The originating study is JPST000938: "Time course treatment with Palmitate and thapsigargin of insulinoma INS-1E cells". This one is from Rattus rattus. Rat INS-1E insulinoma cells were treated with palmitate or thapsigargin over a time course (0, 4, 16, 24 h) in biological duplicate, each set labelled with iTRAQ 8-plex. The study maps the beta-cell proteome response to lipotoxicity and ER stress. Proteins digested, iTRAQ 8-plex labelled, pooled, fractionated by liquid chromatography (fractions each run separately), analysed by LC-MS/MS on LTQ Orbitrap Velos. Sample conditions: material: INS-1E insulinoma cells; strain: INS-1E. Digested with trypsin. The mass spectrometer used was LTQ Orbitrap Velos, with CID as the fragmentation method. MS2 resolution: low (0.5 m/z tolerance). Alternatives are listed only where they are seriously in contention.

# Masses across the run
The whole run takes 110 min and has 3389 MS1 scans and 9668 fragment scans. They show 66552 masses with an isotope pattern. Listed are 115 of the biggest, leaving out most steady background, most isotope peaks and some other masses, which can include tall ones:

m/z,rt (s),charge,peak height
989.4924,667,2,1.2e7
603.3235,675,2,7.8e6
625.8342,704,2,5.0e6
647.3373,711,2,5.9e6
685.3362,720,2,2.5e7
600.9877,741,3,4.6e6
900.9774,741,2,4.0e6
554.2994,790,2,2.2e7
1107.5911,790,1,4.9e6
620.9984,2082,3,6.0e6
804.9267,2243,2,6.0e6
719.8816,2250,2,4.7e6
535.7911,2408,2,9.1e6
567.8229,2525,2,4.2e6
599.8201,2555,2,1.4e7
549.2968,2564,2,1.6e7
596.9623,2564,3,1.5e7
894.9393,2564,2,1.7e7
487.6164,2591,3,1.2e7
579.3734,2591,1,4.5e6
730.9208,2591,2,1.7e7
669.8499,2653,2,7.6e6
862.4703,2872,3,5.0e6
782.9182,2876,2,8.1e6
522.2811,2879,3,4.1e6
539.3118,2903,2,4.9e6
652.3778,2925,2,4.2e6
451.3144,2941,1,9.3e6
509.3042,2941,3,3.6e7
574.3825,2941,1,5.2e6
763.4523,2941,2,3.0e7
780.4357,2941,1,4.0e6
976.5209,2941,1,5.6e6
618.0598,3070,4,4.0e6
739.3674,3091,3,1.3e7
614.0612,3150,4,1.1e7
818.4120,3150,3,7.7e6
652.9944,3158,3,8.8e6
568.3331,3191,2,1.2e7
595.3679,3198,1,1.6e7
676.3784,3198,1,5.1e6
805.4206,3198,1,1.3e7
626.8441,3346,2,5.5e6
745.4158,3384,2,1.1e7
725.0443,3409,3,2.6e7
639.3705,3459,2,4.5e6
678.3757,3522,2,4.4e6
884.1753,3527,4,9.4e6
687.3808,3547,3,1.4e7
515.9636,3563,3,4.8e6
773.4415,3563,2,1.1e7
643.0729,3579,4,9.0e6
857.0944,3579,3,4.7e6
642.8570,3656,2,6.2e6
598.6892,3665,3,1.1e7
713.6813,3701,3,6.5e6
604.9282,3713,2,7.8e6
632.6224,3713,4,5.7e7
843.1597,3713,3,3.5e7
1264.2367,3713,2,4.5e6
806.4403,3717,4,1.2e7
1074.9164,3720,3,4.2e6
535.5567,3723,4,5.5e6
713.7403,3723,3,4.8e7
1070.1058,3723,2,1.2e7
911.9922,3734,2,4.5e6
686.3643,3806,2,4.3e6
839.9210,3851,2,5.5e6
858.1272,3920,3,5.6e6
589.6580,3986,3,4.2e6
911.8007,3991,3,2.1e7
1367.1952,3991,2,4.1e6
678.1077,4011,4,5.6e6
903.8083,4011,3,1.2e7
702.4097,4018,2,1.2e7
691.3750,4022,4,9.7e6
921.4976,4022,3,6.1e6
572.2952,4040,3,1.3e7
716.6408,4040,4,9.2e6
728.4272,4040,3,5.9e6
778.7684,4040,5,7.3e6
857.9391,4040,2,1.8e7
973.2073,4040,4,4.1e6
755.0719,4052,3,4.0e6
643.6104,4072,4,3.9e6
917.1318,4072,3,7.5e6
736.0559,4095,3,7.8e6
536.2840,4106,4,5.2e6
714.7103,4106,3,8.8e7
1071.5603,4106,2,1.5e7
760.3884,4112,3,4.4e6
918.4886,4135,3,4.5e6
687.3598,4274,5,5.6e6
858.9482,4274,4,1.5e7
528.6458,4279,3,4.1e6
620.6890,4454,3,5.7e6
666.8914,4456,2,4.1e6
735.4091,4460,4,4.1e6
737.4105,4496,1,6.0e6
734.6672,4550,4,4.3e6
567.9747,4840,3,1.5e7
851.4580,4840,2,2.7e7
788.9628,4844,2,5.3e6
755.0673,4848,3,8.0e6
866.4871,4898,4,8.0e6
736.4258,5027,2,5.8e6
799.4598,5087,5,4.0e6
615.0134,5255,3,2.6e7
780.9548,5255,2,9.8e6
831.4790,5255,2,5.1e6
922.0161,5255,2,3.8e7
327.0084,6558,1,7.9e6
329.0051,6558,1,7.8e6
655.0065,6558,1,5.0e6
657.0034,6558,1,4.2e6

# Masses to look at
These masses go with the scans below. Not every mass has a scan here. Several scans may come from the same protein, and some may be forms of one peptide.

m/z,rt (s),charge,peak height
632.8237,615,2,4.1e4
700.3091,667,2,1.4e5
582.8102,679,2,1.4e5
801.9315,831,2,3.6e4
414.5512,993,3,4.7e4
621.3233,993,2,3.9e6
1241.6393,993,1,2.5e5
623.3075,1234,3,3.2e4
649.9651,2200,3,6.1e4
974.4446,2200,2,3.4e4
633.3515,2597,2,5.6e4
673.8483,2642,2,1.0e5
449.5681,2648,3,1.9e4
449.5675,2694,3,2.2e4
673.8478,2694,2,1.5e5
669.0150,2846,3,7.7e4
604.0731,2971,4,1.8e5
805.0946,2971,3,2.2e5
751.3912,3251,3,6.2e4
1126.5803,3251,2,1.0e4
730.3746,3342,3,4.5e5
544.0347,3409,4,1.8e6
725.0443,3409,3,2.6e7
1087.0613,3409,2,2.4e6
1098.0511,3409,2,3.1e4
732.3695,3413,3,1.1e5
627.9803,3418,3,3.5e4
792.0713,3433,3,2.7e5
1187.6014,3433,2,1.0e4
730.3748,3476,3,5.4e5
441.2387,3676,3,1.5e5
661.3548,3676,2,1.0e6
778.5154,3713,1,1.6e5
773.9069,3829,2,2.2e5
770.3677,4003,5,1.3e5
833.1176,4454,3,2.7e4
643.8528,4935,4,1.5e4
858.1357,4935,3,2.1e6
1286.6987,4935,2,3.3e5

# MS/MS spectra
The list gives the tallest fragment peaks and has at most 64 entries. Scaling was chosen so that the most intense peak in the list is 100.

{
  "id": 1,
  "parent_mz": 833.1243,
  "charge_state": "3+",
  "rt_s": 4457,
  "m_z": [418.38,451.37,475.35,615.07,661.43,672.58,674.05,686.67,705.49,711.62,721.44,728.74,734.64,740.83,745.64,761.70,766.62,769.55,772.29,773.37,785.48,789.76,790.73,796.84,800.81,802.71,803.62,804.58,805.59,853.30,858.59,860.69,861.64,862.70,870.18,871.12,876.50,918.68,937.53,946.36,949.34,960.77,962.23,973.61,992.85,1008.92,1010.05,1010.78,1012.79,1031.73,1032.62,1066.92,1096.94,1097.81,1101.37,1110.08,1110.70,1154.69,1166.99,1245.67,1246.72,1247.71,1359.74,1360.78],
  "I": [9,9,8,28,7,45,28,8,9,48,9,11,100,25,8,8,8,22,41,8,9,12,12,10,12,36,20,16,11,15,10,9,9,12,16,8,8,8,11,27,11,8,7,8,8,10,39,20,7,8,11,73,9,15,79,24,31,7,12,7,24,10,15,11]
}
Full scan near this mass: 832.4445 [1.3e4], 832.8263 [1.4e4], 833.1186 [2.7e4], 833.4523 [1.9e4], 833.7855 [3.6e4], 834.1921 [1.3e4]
Candidates, best first:
1. (+304.21)-AVTGYK(+304.21)DPYTGEQISLF | 90%
Protein: Plectin (Plec, P30427, Rattus norvegicus)
Identified fragments:
mz,ion
475.35,b2
615.07,b6++
672.58,b7++
802.71,b9++
853.30,b10++
946.36,b12++
1010.05,b13++
1066.92,b14++
1101.37,b15-H2O++
1110.08,b15++
1154.69,y10
1166.99,b16++

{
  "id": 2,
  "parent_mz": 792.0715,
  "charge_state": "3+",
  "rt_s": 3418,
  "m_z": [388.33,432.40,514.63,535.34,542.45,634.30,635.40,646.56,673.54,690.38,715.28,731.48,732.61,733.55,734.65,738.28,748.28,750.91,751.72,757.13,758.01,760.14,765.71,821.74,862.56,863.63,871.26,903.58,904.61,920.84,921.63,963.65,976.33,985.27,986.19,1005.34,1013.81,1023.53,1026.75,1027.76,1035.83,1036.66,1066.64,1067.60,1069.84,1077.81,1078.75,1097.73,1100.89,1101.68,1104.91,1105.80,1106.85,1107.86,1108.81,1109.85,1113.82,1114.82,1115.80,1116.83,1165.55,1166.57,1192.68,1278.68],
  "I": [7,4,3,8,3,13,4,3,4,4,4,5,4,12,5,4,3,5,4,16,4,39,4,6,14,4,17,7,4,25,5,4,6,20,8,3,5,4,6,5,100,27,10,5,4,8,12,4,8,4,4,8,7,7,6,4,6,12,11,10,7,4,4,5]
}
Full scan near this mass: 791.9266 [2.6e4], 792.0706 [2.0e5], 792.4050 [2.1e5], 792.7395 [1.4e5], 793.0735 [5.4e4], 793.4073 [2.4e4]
Candidates, best first:
1. (+304.21)-TEVVETTQVYTEEETRR | 99%
Protein: Plectin (Plec, P30427, Rattus norvegicus)
Identified fragments:
mz,ion
432.40,y3
535.34,b2
634.30,b3
635.40,b3 iso1
646.56,b9++
690.38,y5
733.55,b4
734.65,b4 iso1
757.13,y12++
862.56,b5
863.63,b5 iso1
871.26,y14++
920.84,y15++
963.65,b6
985.27,y16++
1066.64,y8-NH3
1067.60,y8-NH3 iso1
1192.68,b8

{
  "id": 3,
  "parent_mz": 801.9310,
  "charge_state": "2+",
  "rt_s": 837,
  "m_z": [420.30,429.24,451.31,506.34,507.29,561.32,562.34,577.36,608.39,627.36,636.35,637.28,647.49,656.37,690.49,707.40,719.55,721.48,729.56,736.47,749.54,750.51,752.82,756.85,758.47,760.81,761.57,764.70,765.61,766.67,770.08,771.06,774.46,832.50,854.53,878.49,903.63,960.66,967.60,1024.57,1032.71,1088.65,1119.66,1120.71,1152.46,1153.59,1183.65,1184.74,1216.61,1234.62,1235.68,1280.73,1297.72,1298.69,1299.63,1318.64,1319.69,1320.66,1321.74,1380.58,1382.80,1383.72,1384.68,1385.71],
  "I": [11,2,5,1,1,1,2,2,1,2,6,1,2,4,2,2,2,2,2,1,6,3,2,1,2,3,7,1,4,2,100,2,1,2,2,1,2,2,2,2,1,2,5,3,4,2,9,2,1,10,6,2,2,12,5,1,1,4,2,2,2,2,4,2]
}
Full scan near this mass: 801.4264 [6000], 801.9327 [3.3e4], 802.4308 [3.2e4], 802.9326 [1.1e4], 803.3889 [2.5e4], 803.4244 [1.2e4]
Candidates, best first:
1. (+304.21)-DSEIM(+15.99)QQK(+304.21) | 99%
Protein: Small EDRK-rich factor 1 (Serf1, A0A096MK48, Rattus norvegicus)
Identified fragments:
mz,ion
420.30,b1
451.31,y1
636.35,b3
637.28,b3 iso1
707.40,y3
721.48,a4
749.54,b4
750.51,b4 iso1
854.53,y4
967.60,y5
1024.57,b6
1152.46,b7
1153.59,b7 iso1
1183.65,y7
1184.74,y7 iso1

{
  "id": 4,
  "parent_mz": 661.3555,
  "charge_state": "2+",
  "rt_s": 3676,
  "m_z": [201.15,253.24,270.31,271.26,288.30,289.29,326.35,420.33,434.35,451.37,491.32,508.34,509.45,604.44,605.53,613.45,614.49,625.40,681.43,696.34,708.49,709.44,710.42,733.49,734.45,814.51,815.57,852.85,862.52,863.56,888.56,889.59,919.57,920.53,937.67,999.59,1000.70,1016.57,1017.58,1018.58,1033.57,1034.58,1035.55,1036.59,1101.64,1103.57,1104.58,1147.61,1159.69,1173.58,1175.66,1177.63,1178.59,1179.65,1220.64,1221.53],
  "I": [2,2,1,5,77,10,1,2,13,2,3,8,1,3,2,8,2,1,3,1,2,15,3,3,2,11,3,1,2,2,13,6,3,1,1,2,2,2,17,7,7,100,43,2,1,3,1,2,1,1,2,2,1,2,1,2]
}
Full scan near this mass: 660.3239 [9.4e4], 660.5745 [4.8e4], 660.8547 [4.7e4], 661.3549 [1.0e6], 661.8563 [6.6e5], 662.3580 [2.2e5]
Candidates, best first:
1. (+304.21)-EGW(+31.99)PLDIR | 90%
Protein: Aconitate hydratase, mitochondrial (Aco2, Q9ER34, Rattus norvegicus)
Identified fragments:
mz,ion
271.26,y2-NH3
288.30,y2
434.35,b1
491.32,b2
613.45,y5
614.49,y5 iso1
681.43,a3
709.44,b3
710.42,b3 iso1
814.51,y6-NH3
815.57,y6-NH3 iso1
888.56,y7
889.59,y7 iso1
919.57,b5
920.53,b5 iso1
1016.57,b6-H2O
1017.58,b6-NH3
1018.58,b6-NH3 iso1
1034.58,b6
1035.55,b6 iso1
1147.61,b7

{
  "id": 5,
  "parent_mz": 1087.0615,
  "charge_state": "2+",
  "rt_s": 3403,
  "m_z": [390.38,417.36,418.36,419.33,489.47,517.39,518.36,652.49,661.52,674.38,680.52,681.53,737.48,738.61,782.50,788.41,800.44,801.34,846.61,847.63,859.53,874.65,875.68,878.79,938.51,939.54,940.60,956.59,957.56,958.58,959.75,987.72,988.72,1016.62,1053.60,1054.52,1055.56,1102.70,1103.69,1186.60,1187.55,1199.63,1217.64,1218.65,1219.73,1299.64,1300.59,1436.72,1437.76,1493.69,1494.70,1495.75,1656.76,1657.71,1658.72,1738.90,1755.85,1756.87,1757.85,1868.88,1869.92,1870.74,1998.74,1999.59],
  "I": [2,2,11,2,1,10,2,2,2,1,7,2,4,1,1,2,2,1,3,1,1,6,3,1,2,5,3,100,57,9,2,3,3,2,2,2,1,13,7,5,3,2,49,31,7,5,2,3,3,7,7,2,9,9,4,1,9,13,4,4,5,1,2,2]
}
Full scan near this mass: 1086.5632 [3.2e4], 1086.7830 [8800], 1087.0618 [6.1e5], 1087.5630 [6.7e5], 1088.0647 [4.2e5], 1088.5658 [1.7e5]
Candidates, best first:
1. (+304.21)-IVYGHLDDPANQEIER | 99%
Protein: Aconitate hydratase, mitochondrial (Aco2, Q9ER34, Rattus norvegicus)
Identified fragments:
mz,ion
390.38,a1
417.36,y3
418.36,b1
419.33,b1 iso1
517.39,b2
518.36,b2 iso1
652.49,a3
674.38,y5
680.52,b3
681.53,b3 iso1
737.48,b4
738.61,b4 iso1
788.41,y6
846.61,a5
859.53,y7
874.65,b5
875.68,b5 iso1
938.51,y8-H2O
939.54,y8-NH3
940.60,y8-NH3 iso1
956.59,y8
957.56,y8 iso1
987.72,b6
1054.52,y9-NH3
1055.56,y9-NH3 iso1
1102.70,b7
1103.69,b7 iso1
1186.60,y10
1187.55,y10 iso1
1199.63,b8-H2O
1217.64,b8
1218.65,b8 iso1
1299.64,y11
1300.59,y11 iso1
1436.72,y12
1437.76,y12 iso1
1493.69,y13
1494.70,y13 iso1
1656.76,y14
1657.71,y14 iso1
1755.85,y15
1756.87,b13
1757.85,b13 iso1
1869.92,b14
1870.74,b14 iso1

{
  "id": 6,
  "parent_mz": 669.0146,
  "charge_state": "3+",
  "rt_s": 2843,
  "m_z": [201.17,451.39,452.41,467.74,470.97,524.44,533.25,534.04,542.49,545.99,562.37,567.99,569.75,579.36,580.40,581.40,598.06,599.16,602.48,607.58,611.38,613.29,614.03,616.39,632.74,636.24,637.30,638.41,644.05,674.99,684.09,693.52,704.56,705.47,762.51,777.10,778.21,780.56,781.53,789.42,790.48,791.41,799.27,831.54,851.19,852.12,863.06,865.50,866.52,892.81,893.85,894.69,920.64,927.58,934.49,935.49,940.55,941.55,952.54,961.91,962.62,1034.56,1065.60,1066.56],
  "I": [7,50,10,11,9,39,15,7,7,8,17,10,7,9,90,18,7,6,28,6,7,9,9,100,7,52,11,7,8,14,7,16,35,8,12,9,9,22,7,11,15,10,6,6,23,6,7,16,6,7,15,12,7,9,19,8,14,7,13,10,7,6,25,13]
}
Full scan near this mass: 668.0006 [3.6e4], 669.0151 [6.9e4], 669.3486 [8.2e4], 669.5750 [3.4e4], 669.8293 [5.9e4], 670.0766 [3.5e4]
Candidates, best first:
1. (+304.21)-SENTESIC(+57.02)SLEK(+304.21) | 99%
Protein: UPF3B, regulator of nonsense mediated mRNA decay (Upf3b, A0A0U1RRP3, Rattus norvegicus)
Identified fragments:
mz,ion
451.39,y1
452.41,y1 iso1
467.74,b6-H2O++
470.97,y5++
524.44,b7-H2O++
533.25,b7++
580.40,y2
581.40,y2 iso1
613.29,b8++
693.52,y3
704.56,b10-H2O++
762.51,y4-H2O
778.21,b11++
780.56,y4
781.53,y4 iso1
865.50,b5
866.52,b5 iso1
934.49,b6-H2O
935.49,b6-H2O iso1
940.55,y5
941.55,y5 iso1
952.54,b6
1065.60,b7
1066.56,b7 iso1

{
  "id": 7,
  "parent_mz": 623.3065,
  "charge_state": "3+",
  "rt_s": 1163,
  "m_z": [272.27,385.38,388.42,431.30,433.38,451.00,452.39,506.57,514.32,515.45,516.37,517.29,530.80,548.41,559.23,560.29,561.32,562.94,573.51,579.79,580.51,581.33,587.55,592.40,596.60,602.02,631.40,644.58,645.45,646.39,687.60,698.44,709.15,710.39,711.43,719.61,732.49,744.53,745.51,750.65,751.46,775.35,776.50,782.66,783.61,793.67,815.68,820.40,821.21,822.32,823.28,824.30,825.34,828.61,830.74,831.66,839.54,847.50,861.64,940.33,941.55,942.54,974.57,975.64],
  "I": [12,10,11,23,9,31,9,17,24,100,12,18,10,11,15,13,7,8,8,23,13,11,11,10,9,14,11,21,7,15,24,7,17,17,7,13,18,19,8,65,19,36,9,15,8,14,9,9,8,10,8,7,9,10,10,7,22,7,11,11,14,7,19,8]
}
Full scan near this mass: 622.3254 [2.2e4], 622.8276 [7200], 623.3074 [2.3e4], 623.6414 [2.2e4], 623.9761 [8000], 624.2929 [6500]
Candidates, best first:
1. (+304.21)-M(+15.99)EEEERLAEQQR | 99%
Protein: Plectin (Plec, P30427, Rattus norvegicus)
Identified fragments:
mz,ion
431.30,y3
451.00,y7++
452.39,b1
515.45,y8++
562.94,b6++
579.79,y9++
631.40,y5
644.58,y10++
709.15,y11++
719.61,b9++
744.53,y6
745.51,y6 iso1
839.54,b4
847.50,b11++

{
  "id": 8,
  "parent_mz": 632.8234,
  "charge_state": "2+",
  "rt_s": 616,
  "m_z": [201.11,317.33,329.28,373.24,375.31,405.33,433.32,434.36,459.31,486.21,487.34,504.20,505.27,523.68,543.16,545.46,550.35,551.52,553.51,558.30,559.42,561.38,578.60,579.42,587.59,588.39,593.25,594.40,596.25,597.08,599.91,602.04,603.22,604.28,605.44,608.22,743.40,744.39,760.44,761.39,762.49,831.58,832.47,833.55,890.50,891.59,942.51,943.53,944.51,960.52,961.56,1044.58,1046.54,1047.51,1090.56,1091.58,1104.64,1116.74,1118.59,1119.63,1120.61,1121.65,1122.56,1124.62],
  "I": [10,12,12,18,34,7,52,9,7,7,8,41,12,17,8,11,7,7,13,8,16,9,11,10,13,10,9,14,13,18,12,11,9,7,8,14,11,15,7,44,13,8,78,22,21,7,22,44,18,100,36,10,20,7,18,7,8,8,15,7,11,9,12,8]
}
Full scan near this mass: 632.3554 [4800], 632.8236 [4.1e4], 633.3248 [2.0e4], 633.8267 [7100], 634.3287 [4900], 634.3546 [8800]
Candidates, best first:
1. (+304.21)-QAQEEAER | 99%
Protein: Plectin (Plec, P30427, Rattus norvegicus)
Identified fragments:
mz,ion
317.33,y5++
375.31,y3
405.33,a1
433.32,b1
434.36,b1 iso1
487.34,b2-NH3
504.20,y4
505.27,y4 iso1
743.40,b4-H2O or y6-H2O
744.39,b4-NH3 or y6-NH3
761.39,y6
762.49,y6 iso1
832.47,y7
833.55,y7 iso1
890.50,b5
891.59,b5 iso1
943.53,b6-H2O
1090.56,b7
1091.58,b7 iso1

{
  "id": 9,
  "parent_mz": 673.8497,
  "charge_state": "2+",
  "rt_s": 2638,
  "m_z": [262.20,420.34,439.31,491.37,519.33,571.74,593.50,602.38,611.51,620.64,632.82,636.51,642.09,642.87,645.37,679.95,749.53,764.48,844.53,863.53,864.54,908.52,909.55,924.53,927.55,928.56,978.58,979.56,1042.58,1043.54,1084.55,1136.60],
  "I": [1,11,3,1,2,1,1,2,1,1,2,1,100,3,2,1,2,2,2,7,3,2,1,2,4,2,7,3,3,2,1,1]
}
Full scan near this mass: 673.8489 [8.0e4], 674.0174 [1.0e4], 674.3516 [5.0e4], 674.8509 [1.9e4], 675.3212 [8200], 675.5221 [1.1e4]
Candidates, best first:
1. (+304.21)-DVM(+15.99)LETYR | 90%
Protein: Uncharacterized protein (Znf431l2, A0A8I5ZTI4, Rattus norvegicus)
Identified fragments:
mz,ion
420.34,b1
439.31,y3
908.52,b5
927.55,y7
928.56,y7 iso1

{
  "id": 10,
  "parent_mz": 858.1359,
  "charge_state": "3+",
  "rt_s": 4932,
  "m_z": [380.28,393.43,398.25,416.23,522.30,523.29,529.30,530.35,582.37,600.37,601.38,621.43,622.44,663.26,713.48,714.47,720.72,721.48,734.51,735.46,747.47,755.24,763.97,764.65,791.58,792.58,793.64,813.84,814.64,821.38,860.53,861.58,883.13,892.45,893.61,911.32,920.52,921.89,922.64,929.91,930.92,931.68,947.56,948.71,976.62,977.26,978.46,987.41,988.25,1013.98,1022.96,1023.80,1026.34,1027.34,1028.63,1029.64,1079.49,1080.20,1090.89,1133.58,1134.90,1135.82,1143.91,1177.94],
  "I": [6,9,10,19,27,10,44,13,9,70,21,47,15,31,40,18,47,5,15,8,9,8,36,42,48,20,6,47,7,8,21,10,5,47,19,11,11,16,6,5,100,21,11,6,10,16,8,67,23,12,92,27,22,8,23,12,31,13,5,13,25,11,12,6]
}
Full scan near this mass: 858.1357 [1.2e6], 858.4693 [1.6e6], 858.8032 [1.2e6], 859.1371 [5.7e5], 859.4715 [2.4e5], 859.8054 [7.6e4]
Candidates, best first:
1. (+42.01)-ASSQLALFSVSDK(+304.21)TGLVEFAR | 99%
Protein: Bifunctional purine biosynthesis protein ATIC (Atic, O35567, Rattus norvegicus)
Identified fragments:
mz,ion
393.43,y3
398.25,b4-H2O
416.23,b4
522.30,y4
523.29,y4 iso1
529.30,b5
530.35,b5 iso1
582.37,b6-H2O
600.37,b6
601.38,b6 iso1
621.43,y5
622.44,y5 iso1
663.26,y9++
713.48,b7
714.47,b7 iso1
720.72,y10++
734.51,y6
735.46,y6 iso1
763.97,y11++
791.58,y7
792.58,y7 iso1
813.84,y12++
860.53,b8
861.58,b8 iso1
892.45,y8
893.61,y8 iso1
930.92,y14++
947.56,b9
948.71,b9 iso1
976.62,b16++
987.41,y15++
1022.96,y16++
1026.34,b17++
1028.63,b10-H2O
1029.64,b10-H2O iso1
1079.49,y17++
1090.89,b18++
1133.58,b11
1177.94,y19-H2O++

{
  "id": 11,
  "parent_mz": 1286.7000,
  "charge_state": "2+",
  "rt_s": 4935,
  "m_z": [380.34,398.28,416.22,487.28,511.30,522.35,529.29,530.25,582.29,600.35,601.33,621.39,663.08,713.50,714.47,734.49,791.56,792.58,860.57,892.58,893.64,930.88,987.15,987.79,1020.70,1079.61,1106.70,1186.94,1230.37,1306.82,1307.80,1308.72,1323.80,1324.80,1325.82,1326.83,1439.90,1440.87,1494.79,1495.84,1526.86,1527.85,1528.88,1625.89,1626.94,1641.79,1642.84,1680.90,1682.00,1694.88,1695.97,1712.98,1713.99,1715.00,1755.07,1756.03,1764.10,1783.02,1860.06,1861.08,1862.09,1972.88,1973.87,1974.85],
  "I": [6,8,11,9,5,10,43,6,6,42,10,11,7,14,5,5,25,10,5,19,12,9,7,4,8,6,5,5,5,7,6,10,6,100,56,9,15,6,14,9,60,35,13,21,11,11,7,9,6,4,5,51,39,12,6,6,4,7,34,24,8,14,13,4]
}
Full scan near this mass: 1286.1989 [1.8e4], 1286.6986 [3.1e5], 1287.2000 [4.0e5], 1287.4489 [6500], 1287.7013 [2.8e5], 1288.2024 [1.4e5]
Same neutral mass as scan 10, at another charge and at about the same time. Recurring here: that scan's y4, y5, y6, y7, y8, y14++, y15++ and y17++.
Candidates, best first:
1. (+42.01)-ASSQLALFSVSDK(+304.21)TGLVEFAR | 99%
Protein: Bifunctional purine biosynthesis protein ATIC (Atic, O35567, Rattus norvegicus)
Identified fragments:
mz,ion
398.28,b4-H2O
416.22,b4
511.30,b5-H2O
522.35,y4
529.29,b5
530.25,b5 iso1
582.29,b6-H2O
600.35,b6
601.33,b6 iso1
621.39,y5
713.50,b7
714.47,b7 iso1
734.49,y6
791.56,y7
792.58,y7 iso1
860.57,b8
892.58,y8
893.64,y8 iso1
930.88,y14++
987.15,y15++
1079.61,y17++
1186.94,y19++
1230.37,y20++
1306.82,y9-H2O
1324.80,y9
1325.82,y9 iso1
1439.90,y10
1440.87,y10 iso1
1526.86,y11
1527.85,y11 iso1
1625.89,y12
1626.94,y12 iso1
1680.90,b13
1682.00,b13 iso1
1694.88,y13-H2O
1712.98,y13
1713.99,y13 iso1
1764.10,b14-H2O
1860.06,y14
1861.08,y14 iso1

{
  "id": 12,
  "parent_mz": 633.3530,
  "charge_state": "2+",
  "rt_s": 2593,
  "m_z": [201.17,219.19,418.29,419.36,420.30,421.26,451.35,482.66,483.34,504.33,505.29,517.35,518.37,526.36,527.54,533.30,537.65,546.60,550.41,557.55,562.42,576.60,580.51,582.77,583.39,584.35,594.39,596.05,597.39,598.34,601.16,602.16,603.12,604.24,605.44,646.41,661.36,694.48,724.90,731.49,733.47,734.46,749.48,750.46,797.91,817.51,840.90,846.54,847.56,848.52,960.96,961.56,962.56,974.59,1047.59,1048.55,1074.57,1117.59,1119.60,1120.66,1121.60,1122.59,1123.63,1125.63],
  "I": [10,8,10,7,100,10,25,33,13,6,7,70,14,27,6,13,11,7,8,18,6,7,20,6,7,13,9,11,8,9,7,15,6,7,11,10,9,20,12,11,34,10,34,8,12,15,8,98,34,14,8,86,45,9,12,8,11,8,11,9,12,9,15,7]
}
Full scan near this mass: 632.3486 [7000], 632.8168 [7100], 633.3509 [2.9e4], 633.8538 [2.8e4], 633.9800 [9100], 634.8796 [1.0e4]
Candidates, best first:
1. (+304.21)-DLSEVGSVR | 99%
Protein: Plectin (Plec, P30427, Rattus norvegicus)
Identified fragments:
mz,ion
418.29,y4
420.30,b1
421.26,b1 iso1
505.29,a2
517.35,y5
518.37,y5 iso1
533.30,b2
646.41,y6
731.49,b4-H2O
733.47,y7
734.46,y7 iso1
749.48,b4
750.46,b4 iso1
846.54,y8
847.56,y8 iso1
974.59,b7-H2O

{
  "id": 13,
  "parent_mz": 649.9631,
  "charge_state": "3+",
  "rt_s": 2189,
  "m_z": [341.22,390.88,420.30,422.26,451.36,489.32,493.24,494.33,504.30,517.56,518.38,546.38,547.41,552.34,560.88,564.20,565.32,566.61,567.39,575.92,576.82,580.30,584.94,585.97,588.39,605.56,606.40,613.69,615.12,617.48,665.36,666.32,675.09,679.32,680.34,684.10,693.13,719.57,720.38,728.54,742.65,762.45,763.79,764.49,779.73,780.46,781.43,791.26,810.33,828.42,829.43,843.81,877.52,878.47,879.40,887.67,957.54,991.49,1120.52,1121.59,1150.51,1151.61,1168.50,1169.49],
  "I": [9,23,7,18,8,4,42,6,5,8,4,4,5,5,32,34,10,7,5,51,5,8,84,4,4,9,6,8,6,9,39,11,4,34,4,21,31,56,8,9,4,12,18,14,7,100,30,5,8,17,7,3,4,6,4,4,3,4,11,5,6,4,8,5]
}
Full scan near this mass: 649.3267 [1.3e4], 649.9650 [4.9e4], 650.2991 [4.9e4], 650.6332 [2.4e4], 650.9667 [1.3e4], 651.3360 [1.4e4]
Candidates, best first:
1. (+304.21)-DC(+57.02)VTPNEYTAAC(+57.02)SR | 99%
Protein: Vacuolar protein sorting-associated protein 28 homolog (Vps28, B5DEN9, Rattus norvegicus)
Identified fragments:
mz,ion
390.88,b4++
420.30,b1
422.26,y3
493.24,y4
494.33,y4 iso1
546.38,y5-H2O
560.88,b7++
564.20,y5
565.32,y5 iso1
575.92,y10-H2O++
580.30,b2
584.94,y10++
665.36,y6
666.32,y6 iso1
679.32,b3
680.34,b3 iso1
693.13,b9++
719.57,b10-H2O++
728.54,b10++
762.45,b4-H2O
763.79,b11++
780.46,b4
781.43,b4 iso1
828.42,y7
829.43,y7 iso1
877.52,b5
878.47,b13-H2O++
957.54,y8
991.49,b6
1120.52,b7
1121.59,b7 iso1
1150.51,y10-H2O
1151.61,y10-H2O iso1
1168.50,y10
1169.49,y10 iso1

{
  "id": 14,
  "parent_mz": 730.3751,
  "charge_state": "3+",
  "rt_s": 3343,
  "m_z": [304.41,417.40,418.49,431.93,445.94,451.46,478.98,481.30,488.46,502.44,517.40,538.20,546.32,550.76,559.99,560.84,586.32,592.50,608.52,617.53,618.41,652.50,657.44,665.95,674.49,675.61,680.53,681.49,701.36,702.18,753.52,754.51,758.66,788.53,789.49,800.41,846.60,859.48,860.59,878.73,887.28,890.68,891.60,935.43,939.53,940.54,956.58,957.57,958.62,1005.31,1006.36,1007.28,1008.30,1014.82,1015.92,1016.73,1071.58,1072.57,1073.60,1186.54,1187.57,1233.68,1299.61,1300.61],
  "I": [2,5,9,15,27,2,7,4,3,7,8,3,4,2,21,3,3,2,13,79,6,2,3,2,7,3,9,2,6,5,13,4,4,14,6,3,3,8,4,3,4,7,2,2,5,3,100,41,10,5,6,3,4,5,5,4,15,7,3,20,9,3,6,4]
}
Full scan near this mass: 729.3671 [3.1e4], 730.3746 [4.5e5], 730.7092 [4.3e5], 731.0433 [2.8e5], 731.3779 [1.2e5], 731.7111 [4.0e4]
Relative to scan 5, the neutral mass is about 16.00 Da heavier. Shared peaks include that scan's b3, y3, y5, y6, y7, y8, y10 and y11. Shifted by that mass: scan 5's b5 to 890.68, b8 to 1233.68.
Candidates, best first:
1. (+304.21)-IVYGH(+15.99)LDDPANQEIER | 60%
2. something else | 40%
Protein: Aconitate hydratase, mitochondrial (Aco2, Q9ER34, Rattus norvegicus), if the peptide is right
Identified fragments:
mz,ion
417.40,y3
418.49,b1
445.94,b5++
502.44,b6++
517.40,b2
546.32,y4
559.99,b7++
608.52,b8-H2O++
617.53,b8++
652.50,a3
665.95,b9++
674.49,y5
675.61,y5 iso1
680.53,b3
681.49,b3 iso1
758.66,b11++
788.53,y6
789.49,y6 iso1
859.48,y7
860.59,y7 iso1
890.68,b5
891.60,b5 iso1
939.53,y8-NH3
940.54,y8-NH3 iso1
956.58,y8
957.57,y8 iso1
1071.58,y9
1072.57,y9 iso1
1186.54,y10
1187.57,y10 iso1
1233.68,b8
1299.61,y11
1300.61,y11 iso1

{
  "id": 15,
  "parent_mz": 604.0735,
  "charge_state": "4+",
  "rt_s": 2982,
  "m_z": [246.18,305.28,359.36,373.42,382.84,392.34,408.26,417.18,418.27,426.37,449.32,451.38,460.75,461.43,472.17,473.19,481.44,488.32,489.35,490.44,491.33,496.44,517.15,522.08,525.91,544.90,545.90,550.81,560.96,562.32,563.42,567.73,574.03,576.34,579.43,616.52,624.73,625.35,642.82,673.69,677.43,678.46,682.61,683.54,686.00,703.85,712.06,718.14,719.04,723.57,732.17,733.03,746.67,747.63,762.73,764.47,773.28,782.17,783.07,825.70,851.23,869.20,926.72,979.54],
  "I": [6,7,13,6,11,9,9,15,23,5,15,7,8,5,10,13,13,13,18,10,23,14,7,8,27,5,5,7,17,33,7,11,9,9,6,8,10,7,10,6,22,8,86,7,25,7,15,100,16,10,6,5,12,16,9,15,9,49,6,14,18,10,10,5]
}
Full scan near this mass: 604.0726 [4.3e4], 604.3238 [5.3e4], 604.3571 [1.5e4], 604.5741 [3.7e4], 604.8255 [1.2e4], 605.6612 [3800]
Candidates, best first:
1. (+304.21)-SGIDSSQADQEAK(+304.21)ELAR | 99%
Protein: Ubiquitin-conjugating enzyme E2, J1 (Ube2j1, A0A8I6A9S4, Rattus norvegicus)
Identified fragments:
mz,ion
246.18,y2
359.36,y3
392.34,b1
449.32,b2
488.32,y4
496.44,y6++
525.91,b8++
560.96,y7++
562.32,b3
563.42,b3 iso1
677.43,b4
678.46,b4 iso1
682.61,y9++
712.06,b11++
718.14,y10++
747.63,b12++
764.47,b5
782.17,y11++
825.70,y12++
869.20,y13++
926.72,y14++
979.54,b7

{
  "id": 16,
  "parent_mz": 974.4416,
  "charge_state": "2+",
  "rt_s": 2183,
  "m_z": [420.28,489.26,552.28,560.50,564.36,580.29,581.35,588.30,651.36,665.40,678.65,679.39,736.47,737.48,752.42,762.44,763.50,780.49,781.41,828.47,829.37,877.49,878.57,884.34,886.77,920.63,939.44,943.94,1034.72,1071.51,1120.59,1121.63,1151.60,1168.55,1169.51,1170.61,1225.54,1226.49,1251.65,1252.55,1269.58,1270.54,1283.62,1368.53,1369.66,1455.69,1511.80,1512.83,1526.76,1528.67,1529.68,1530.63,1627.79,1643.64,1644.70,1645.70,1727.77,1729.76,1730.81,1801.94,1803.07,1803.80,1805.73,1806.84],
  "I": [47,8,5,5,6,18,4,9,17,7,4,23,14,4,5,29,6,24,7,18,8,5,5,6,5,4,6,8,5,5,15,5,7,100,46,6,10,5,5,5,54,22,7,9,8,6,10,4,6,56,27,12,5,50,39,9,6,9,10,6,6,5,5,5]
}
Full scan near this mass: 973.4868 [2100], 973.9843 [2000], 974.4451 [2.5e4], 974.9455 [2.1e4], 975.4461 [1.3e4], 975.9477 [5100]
The same neutral mass as scan 13, at another charge and at about the same time. The peaks in common include that scan's b3, b4, b5, b7, y5, y6, y7 and y10.
Candidates, best first:
1. (+304.21)-DC(+57.02)VTPNEYTAAC(+57.02)SR | 99%
Protein: Vacuolar protein sorting-associated protein 28 homolog (Vps28, B5DEN9, Rattus norvegicus)
Identified fragments:
mz,ion
420.28,b1
552.28,a2
564.36,y5
580.29,b2
581.35,b2 iso1
651.36,a3
665.40,y6
679.39,b3
752.42,a4
762.44,b4-H2O
763.50,b4-H2O iso1
780.49,b4
781.41,b4 iso1
828.47,y7
829.37,y7 iso1
877.49,b5
939.44,y8-H2O
1071.51,y9
1120.59,b7
1121.63,b7 iso1
1151.60,y10-NH3
1168.55,y10
1169.51,y10 iso1
1251.65,y11-H2O
1252.55,y11-NH3
1269.58,y11
1270.54,y11 iso1
1283.62,b8
1368.53,y12
1369.66,y12 iso1
1455.69,b10
1526.76,b11
1528.67,y13
1529.68,y13 iso1

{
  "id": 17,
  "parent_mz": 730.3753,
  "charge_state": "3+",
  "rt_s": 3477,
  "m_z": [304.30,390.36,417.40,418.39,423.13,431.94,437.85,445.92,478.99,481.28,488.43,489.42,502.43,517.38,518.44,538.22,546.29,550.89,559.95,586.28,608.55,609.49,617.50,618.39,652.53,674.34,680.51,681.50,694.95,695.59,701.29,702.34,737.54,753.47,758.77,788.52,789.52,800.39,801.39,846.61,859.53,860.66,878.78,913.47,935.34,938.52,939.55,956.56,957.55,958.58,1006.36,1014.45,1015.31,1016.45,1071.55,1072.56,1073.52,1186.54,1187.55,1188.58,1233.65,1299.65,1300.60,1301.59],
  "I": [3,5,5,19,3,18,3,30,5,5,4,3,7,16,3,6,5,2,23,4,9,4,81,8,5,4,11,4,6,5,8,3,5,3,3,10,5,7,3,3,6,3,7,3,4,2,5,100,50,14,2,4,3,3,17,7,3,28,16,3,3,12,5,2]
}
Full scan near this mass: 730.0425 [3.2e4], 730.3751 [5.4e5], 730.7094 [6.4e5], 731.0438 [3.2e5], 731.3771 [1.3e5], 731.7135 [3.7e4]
Compared with scan 5, the neutral mass is about 16.00 Da heavier. Recurring here: that scan's b4, y3, y5, y6, y7, y8, y10 and y11. Moved by the same mass: that scan's b8 to 1233.65.
Candidates, best first:
1. (+304.21)-IVYGH(+15.99)LDDPANQEIER | 75%
2. something else | 25%
Protein: Aconitate hydratase, mitochondrial (Aco2, Q9ER34, Rattus norvegicus), if the peptide is right
Identified fragments:
mz,ion
304.30,y2
390.36,a1
417.40,y3
418.39,b1
445.92,b5++
502.43,b6++
517.38,b2
518.44,b2 iso1
546.29,y4
559.95,b7++
608.55,b8-H2O++
617.50,b8++
652.53,a3
674.34,y5
680.51,b3
681.50,b3 iso1
701.29,b10++
737.54,b4
788.52,y6
789.52,y6 iso1
859.53,y7
860.66,y7 iso1
938.52,y8-H2O
939.55,y8-NH3
956.56,y8
957.55,y8 iso1
1071.55,y9
1072.56,y9 iso1
1186.54,y10
1187.55,y10 iso1
1233.65,b8
1299.65,y11
1300.60,y11 iso1

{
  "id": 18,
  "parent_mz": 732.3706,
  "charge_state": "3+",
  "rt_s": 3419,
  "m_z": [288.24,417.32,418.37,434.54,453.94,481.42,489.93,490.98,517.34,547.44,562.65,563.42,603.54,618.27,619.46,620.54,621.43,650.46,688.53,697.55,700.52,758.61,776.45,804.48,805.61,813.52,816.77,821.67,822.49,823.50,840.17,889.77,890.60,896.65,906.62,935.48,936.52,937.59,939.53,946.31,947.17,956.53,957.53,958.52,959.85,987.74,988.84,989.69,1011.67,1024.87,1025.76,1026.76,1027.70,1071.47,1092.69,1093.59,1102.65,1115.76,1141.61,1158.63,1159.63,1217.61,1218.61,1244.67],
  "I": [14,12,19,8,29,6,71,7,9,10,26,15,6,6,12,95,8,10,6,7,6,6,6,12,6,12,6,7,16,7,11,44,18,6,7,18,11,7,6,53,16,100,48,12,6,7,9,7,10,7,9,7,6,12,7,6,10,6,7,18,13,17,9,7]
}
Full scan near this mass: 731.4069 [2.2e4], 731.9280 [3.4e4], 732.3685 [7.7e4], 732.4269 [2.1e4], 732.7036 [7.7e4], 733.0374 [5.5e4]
Relative to scan 5, the neutral mass is about 21.98 Da heavier. Shared peaks include that scan's b1, b2, b6, b7, y3 and y8.
Candidates, best first:
1. (+304.21)-IVYGHLDDPANQEIER, carrying a sodium ion in place of a proton (+21.982 Da) at an undetermined site | 90%
Protein: Aconitate hydratase, mitochondrial (Aco2, Q9ER34, Rattus norvegicus)
Identified fragments:
mz,ion
417.32,y3
418.37,b1
517.34,b2
547.44,y9++
620.54,b8++
758.61,y13++
840.17,y14++
889.77,y15++
939.53,y8-NH3
946.31,b14++
956.53,y8
957.53,y8 iso1
987.74,b6
1102.65,b7

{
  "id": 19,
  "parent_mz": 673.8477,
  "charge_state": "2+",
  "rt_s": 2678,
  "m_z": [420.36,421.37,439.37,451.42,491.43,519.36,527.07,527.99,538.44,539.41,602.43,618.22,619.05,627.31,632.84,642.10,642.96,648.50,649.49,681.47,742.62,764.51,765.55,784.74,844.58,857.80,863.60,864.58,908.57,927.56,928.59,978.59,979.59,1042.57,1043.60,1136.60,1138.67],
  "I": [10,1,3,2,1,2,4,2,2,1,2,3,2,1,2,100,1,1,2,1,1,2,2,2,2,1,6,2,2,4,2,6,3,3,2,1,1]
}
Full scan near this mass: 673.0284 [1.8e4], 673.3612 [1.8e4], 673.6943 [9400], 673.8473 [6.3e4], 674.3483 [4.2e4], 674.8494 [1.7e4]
Same precursor as scan 9. The peaks in common include scan 9's b1, b5, y3 and y7.
Candidates, best first:
1. (+304.21)-DVM(+15.99)LETYR | 90%
Protein: Uncharacterized protein (Znf431l2, A0A8I5ZTI4, Rattus norvegicus)
Identified fragments:
mz,ion
420.36,b1
439.37,y3
519.36,b2
649.49,b3-NH3
908.57,b5
927.56,y7
928.59,y7 iso1

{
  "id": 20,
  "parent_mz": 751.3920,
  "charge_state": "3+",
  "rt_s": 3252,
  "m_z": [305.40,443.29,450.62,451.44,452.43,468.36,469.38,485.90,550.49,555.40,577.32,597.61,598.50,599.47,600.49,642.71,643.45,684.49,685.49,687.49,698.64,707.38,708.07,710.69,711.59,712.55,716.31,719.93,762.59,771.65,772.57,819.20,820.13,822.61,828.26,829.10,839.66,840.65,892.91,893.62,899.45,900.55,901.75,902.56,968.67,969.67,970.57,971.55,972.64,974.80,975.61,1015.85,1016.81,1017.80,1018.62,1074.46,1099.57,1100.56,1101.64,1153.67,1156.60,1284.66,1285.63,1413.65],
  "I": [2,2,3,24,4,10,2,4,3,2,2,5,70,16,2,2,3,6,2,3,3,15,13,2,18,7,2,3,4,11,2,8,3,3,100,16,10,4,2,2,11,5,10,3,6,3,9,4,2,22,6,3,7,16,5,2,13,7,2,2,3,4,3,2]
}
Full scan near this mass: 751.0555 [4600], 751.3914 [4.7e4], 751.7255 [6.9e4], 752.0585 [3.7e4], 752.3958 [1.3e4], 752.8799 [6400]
Candidates, best first:
1. (+304.21)-YSESQAEGQEQLFK(+304.21) | 99%
Protein: Vacuolar protein sorting 13 homolog D (Vps13d, A0A8I6GHP9, Rattus norvegicus)
Identified fragments:
mz,ion
451.44,y1
452.43,y1 iso1
468.36,b1
469.38,b1 iso1
550.49,b7++
555.40,b2
598.50,y2
599.47,y2 iso1
684.49,b3
685.49,b3 iso1
707.38,b10++
711.59,y3
712.55,y3 iso1
762.59,b11-H2O++
771.65,b11++
819.20,b12-H2O++
822.61,y4-NH3
828.26,b12++
839.66,y4
840.65,y4 iso1
899.45,b5
900.55,b5 iso1
901.75,b13++
968.67,y5
969.67,y5 iso1
970.57,b6
971.55,b6 iso1
1099.57,b7
1100.56,b7 iso1
1153.67,y7
1156.60,b8
1284.66,b9
1285.63,b9 iso1
1413.65,b10

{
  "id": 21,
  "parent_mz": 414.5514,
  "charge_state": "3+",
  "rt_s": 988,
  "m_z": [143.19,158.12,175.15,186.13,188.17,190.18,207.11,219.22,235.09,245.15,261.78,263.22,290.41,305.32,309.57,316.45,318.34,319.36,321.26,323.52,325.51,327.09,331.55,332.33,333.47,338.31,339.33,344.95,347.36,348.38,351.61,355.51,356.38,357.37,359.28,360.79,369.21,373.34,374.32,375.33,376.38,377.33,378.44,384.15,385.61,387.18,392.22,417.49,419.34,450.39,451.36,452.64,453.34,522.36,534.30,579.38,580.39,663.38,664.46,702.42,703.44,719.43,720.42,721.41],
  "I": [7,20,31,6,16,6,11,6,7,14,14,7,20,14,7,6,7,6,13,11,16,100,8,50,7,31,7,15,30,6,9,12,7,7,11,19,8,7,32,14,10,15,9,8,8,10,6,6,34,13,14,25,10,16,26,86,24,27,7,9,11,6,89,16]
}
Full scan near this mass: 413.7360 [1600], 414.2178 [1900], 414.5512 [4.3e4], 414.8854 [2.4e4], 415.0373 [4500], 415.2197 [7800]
Candidates, best first:
1. (+304.21)-NDEGIAYR | 99%
Protein: Peroxiredoxin-2 (Prdx2, P35704, Rattus norvegicus)
Identified fragments:
mz,ion
158.12,y1-NH3
175.15,y1
261.78,y4++
290.41,y5++
332.33,b3++
338.31,y2
360.79,b4++
392.22,y3-NH3
417.49,b5++
419.34,b1
522.36,y4
534.30,b2 or b7++
579.38,y5
580.39,y5 iso1
663.38,b3
664.46,b3 iso1
702.42,b4-H2O
720.42,b4
721.41,b4 iso1

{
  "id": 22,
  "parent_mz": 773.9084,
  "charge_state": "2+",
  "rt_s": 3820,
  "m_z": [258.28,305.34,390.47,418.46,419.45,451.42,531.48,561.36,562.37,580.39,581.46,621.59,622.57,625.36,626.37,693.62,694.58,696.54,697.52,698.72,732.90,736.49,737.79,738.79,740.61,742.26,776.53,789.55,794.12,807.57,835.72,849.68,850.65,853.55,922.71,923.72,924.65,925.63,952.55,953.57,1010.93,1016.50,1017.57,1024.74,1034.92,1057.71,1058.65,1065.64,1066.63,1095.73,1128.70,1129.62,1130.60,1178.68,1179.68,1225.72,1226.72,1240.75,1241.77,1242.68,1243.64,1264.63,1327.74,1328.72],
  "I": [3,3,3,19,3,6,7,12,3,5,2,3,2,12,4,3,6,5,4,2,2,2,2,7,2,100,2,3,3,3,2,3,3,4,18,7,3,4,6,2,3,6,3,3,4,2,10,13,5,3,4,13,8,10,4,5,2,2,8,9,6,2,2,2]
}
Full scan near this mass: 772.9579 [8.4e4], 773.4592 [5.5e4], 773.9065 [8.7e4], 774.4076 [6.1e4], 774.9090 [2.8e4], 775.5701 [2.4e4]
Candidates, best first:
1. (+304.21)-ILYLDSSEM(+15.99)R | 99%
Protein: Extended synaptotagmin-1 (Esyt1, Q9Z1X1, Rattus norvegicus)
Identified fragments:
mz,ion
390.47,a1
418.46,b1
419.45,b1 iso1
451.42,y3
531.48,b2
625.36,y5
626.37,y5 iso1
694.58,b3
789.55,b4-H2O
807.57,b4
853.55,y7
922.71,b5
923.72,b5 iso1
1016.50,y8
1017.57,y8 iso1
1129.62,y9
1130.60,y9 iso1
1225.72,b8
1226.72,b8 iso1

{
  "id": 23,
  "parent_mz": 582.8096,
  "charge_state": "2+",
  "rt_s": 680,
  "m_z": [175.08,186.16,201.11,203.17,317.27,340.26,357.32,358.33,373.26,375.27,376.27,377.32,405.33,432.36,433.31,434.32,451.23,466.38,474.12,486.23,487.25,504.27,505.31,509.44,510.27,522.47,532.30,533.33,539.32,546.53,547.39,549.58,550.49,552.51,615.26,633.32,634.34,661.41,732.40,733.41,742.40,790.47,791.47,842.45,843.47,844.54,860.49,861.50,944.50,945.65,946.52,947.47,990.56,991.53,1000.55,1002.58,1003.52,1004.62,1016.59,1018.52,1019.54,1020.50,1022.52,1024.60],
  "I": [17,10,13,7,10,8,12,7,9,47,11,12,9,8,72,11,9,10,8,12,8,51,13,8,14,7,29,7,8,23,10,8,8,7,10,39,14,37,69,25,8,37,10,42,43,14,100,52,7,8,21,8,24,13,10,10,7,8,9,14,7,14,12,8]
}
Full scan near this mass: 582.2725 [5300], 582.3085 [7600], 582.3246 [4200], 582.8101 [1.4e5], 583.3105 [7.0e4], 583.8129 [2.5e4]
Candidates, best first:
1. (+304.21)-QVEEAER | 95%
Protein: Plectin (Plec, P30427, Rattus norvegicus)
Identified fragments:
mz,ion
175.08,y1
317.27,y5++
375.27,y3
376.27,y3 iso1
405.33,a1
433.31,b1
434.32,b1 iso1
486.23,y4-H2O
504.27,y4
505.31,y4 iso1
532.30,b2
533.33,b2 iso1
615.26,y5-H2O
633.32,y5
634.34,y5 iso1
661.41,b3
732.40,y6
733.41,y6 iso1
790.47,b4
791.47,b4 iso1
843.47,b5-H2O
844.54,b5-H2O iso1
990.56,b6
991.53,b6 iso1

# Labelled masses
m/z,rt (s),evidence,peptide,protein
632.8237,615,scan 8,(+304.21)-QAQEEAER,Plec
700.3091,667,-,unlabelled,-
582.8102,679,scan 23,(+304.21)-QVEEAER,Plec
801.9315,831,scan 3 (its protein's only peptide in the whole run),(+304.21)-DSEIM(+15.99)QQK(+304.21),Serf1 (rests on one peptide)
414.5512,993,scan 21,(+304.21)-NDEGIAYR,Prdx2
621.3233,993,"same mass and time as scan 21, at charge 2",(+304.21)-NDEGIAYR,Prdx2
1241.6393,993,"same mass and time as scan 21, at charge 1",(+304.21)-NDEGIAYR,Prdx2
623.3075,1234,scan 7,(+304.21)-M(+15.99)EEEERLAEQQR,Plec
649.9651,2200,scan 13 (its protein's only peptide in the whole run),(+304.21)-DC(+57.02)VTPNEYTAAC(+57.02)SR,Vps28 (rests on one peptide)
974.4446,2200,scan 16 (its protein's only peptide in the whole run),(+304.21)-DC(+57.02)VTPNEYTAAC(+57.02)SR,Vps28 (rests on one peptide)
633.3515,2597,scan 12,(+304.21)-DLSEVGSVR,Plec
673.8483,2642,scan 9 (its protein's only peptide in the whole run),(+304.21)-DVM(+15.99)LETYR,Znf431l2 (rests on one peptide)
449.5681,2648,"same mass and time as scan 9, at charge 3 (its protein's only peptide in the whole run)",(+304.21)-DVM(+15.99)LETYR,Znf431l2 (rests on one peptide)
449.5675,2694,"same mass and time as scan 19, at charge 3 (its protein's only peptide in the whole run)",(+304.21)-DVM(+15.99)LETYR,Znf431l2 (rests on one peptide)
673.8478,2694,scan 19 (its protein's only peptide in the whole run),(+304.21)-DVM(+15.99)LETYR,Znf431l2 (rests on one peptide)
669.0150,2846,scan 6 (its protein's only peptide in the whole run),(+304.21)-SENTESIC(+57.02)SLEK(+304.21),Upf3b (rests on one peptide)
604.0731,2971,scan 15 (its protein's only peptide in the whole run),(+304.21)-SGIDSSQADQEAK(+304.21)ELAR,Ube2j1 (rests on one peptide)
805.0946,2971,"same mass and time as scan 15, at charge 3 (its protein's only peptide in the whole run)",(+304.21)-SGIDSSQADQEAK(+304.21)ELAR,Ube2j1 (rests on one peptide)
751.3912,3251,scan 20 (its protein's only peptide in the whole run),(+304.21)-YSESQAEGQEQLFK(+304.21),Vps13d (rests on one peptide)
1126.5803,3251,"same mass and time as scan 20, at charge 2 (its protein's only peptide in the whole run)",(+304.21)-YSESQAEGQEQLFK(+304.21),Vps13d (rests on one peptide)
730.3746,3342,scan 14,(+304.21)-IVYGH(+15.99)LDDPANQEIER (uncertain),"Aco2, if the peptide is right"
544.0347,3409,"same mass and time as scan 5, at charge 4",(+304.21)-IVYGHLDDPANQEIER,Aco2
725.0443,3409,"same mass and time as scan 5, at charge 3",(+304.21)-IVYGHLDDPANQEIER,Aco2
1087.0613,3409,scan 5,(+304.21)-IVYGHLDDPANQEIER,Aco2
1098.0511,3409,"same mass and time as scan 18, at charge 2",(+304.21)-IVYGHLDDPANQEIER with a sodium ion in place of a proton (+21.982 Da); the site is not settled,Aco2
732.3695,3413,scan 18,"(+304.21)-IVYGHLDDPANQEIER and a sodium ion in place of a proton (+21.982 Da), position not fixed by the fragments",Aco2
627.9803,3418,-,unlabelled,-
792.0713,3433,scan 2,(+304.21)-TEVVETTQVYTEEETRR,Plec
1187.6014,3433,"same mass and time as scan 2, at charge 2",(+304.21)-TEVVETTQVYTEEETRR,Plec
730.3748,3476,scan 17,(+304.21)-IVYGH(+15.99)LDDPANQEIER (uncertain),"Aco2, if the peptide is right"
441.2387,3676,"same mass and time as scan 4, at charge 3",(+304.21)-EGW(+31.99)PLDIR,Aco2
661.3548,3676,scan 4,(+304.21)-EGW(+31.99)PLDIR,Aco2
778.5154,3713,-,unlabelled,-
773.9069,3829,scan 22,(+304.21)-ILYLDSSEM(+15.99)R,Esyt1
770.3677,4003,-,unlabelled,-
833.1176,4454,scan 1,(+304.21)-AVTGYK(+304.21)DPYTGEQISLF,Plec
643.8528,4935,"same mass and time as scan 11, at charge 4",(+42.01)-ASSQLALFSVSDK(+304.21)TGLVEFAR,Atic
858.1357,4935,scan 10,(+42.01)-ASSQLALFSVSDK(+304.21)TGLVEFAR,Atic
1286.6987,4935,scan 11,(+42.01)-ASSQLALFSVSDK(+304.21)TGLVEFAR,Atic

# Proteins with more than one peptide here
- Scans 1, 2, 7, 8, 12 and 23: 6 peptides of Plectin (Plec, P30427, Rattus norvegicus). These scans cover residues 1484-1495, 1631-1638, 2250-2256, 2913-2929, 3480-3488 and 3689-3705 of its 4687 residues.
- Scans 4, 5 and 18: 2 peptides of Aconitate hydratase, mitochondrial (Aco2, Q9ER34, Rattus norvegicus). These scans cover residues 69-84 and 371-378 of its 780 residues. Scans 14 and 17 may belong here too.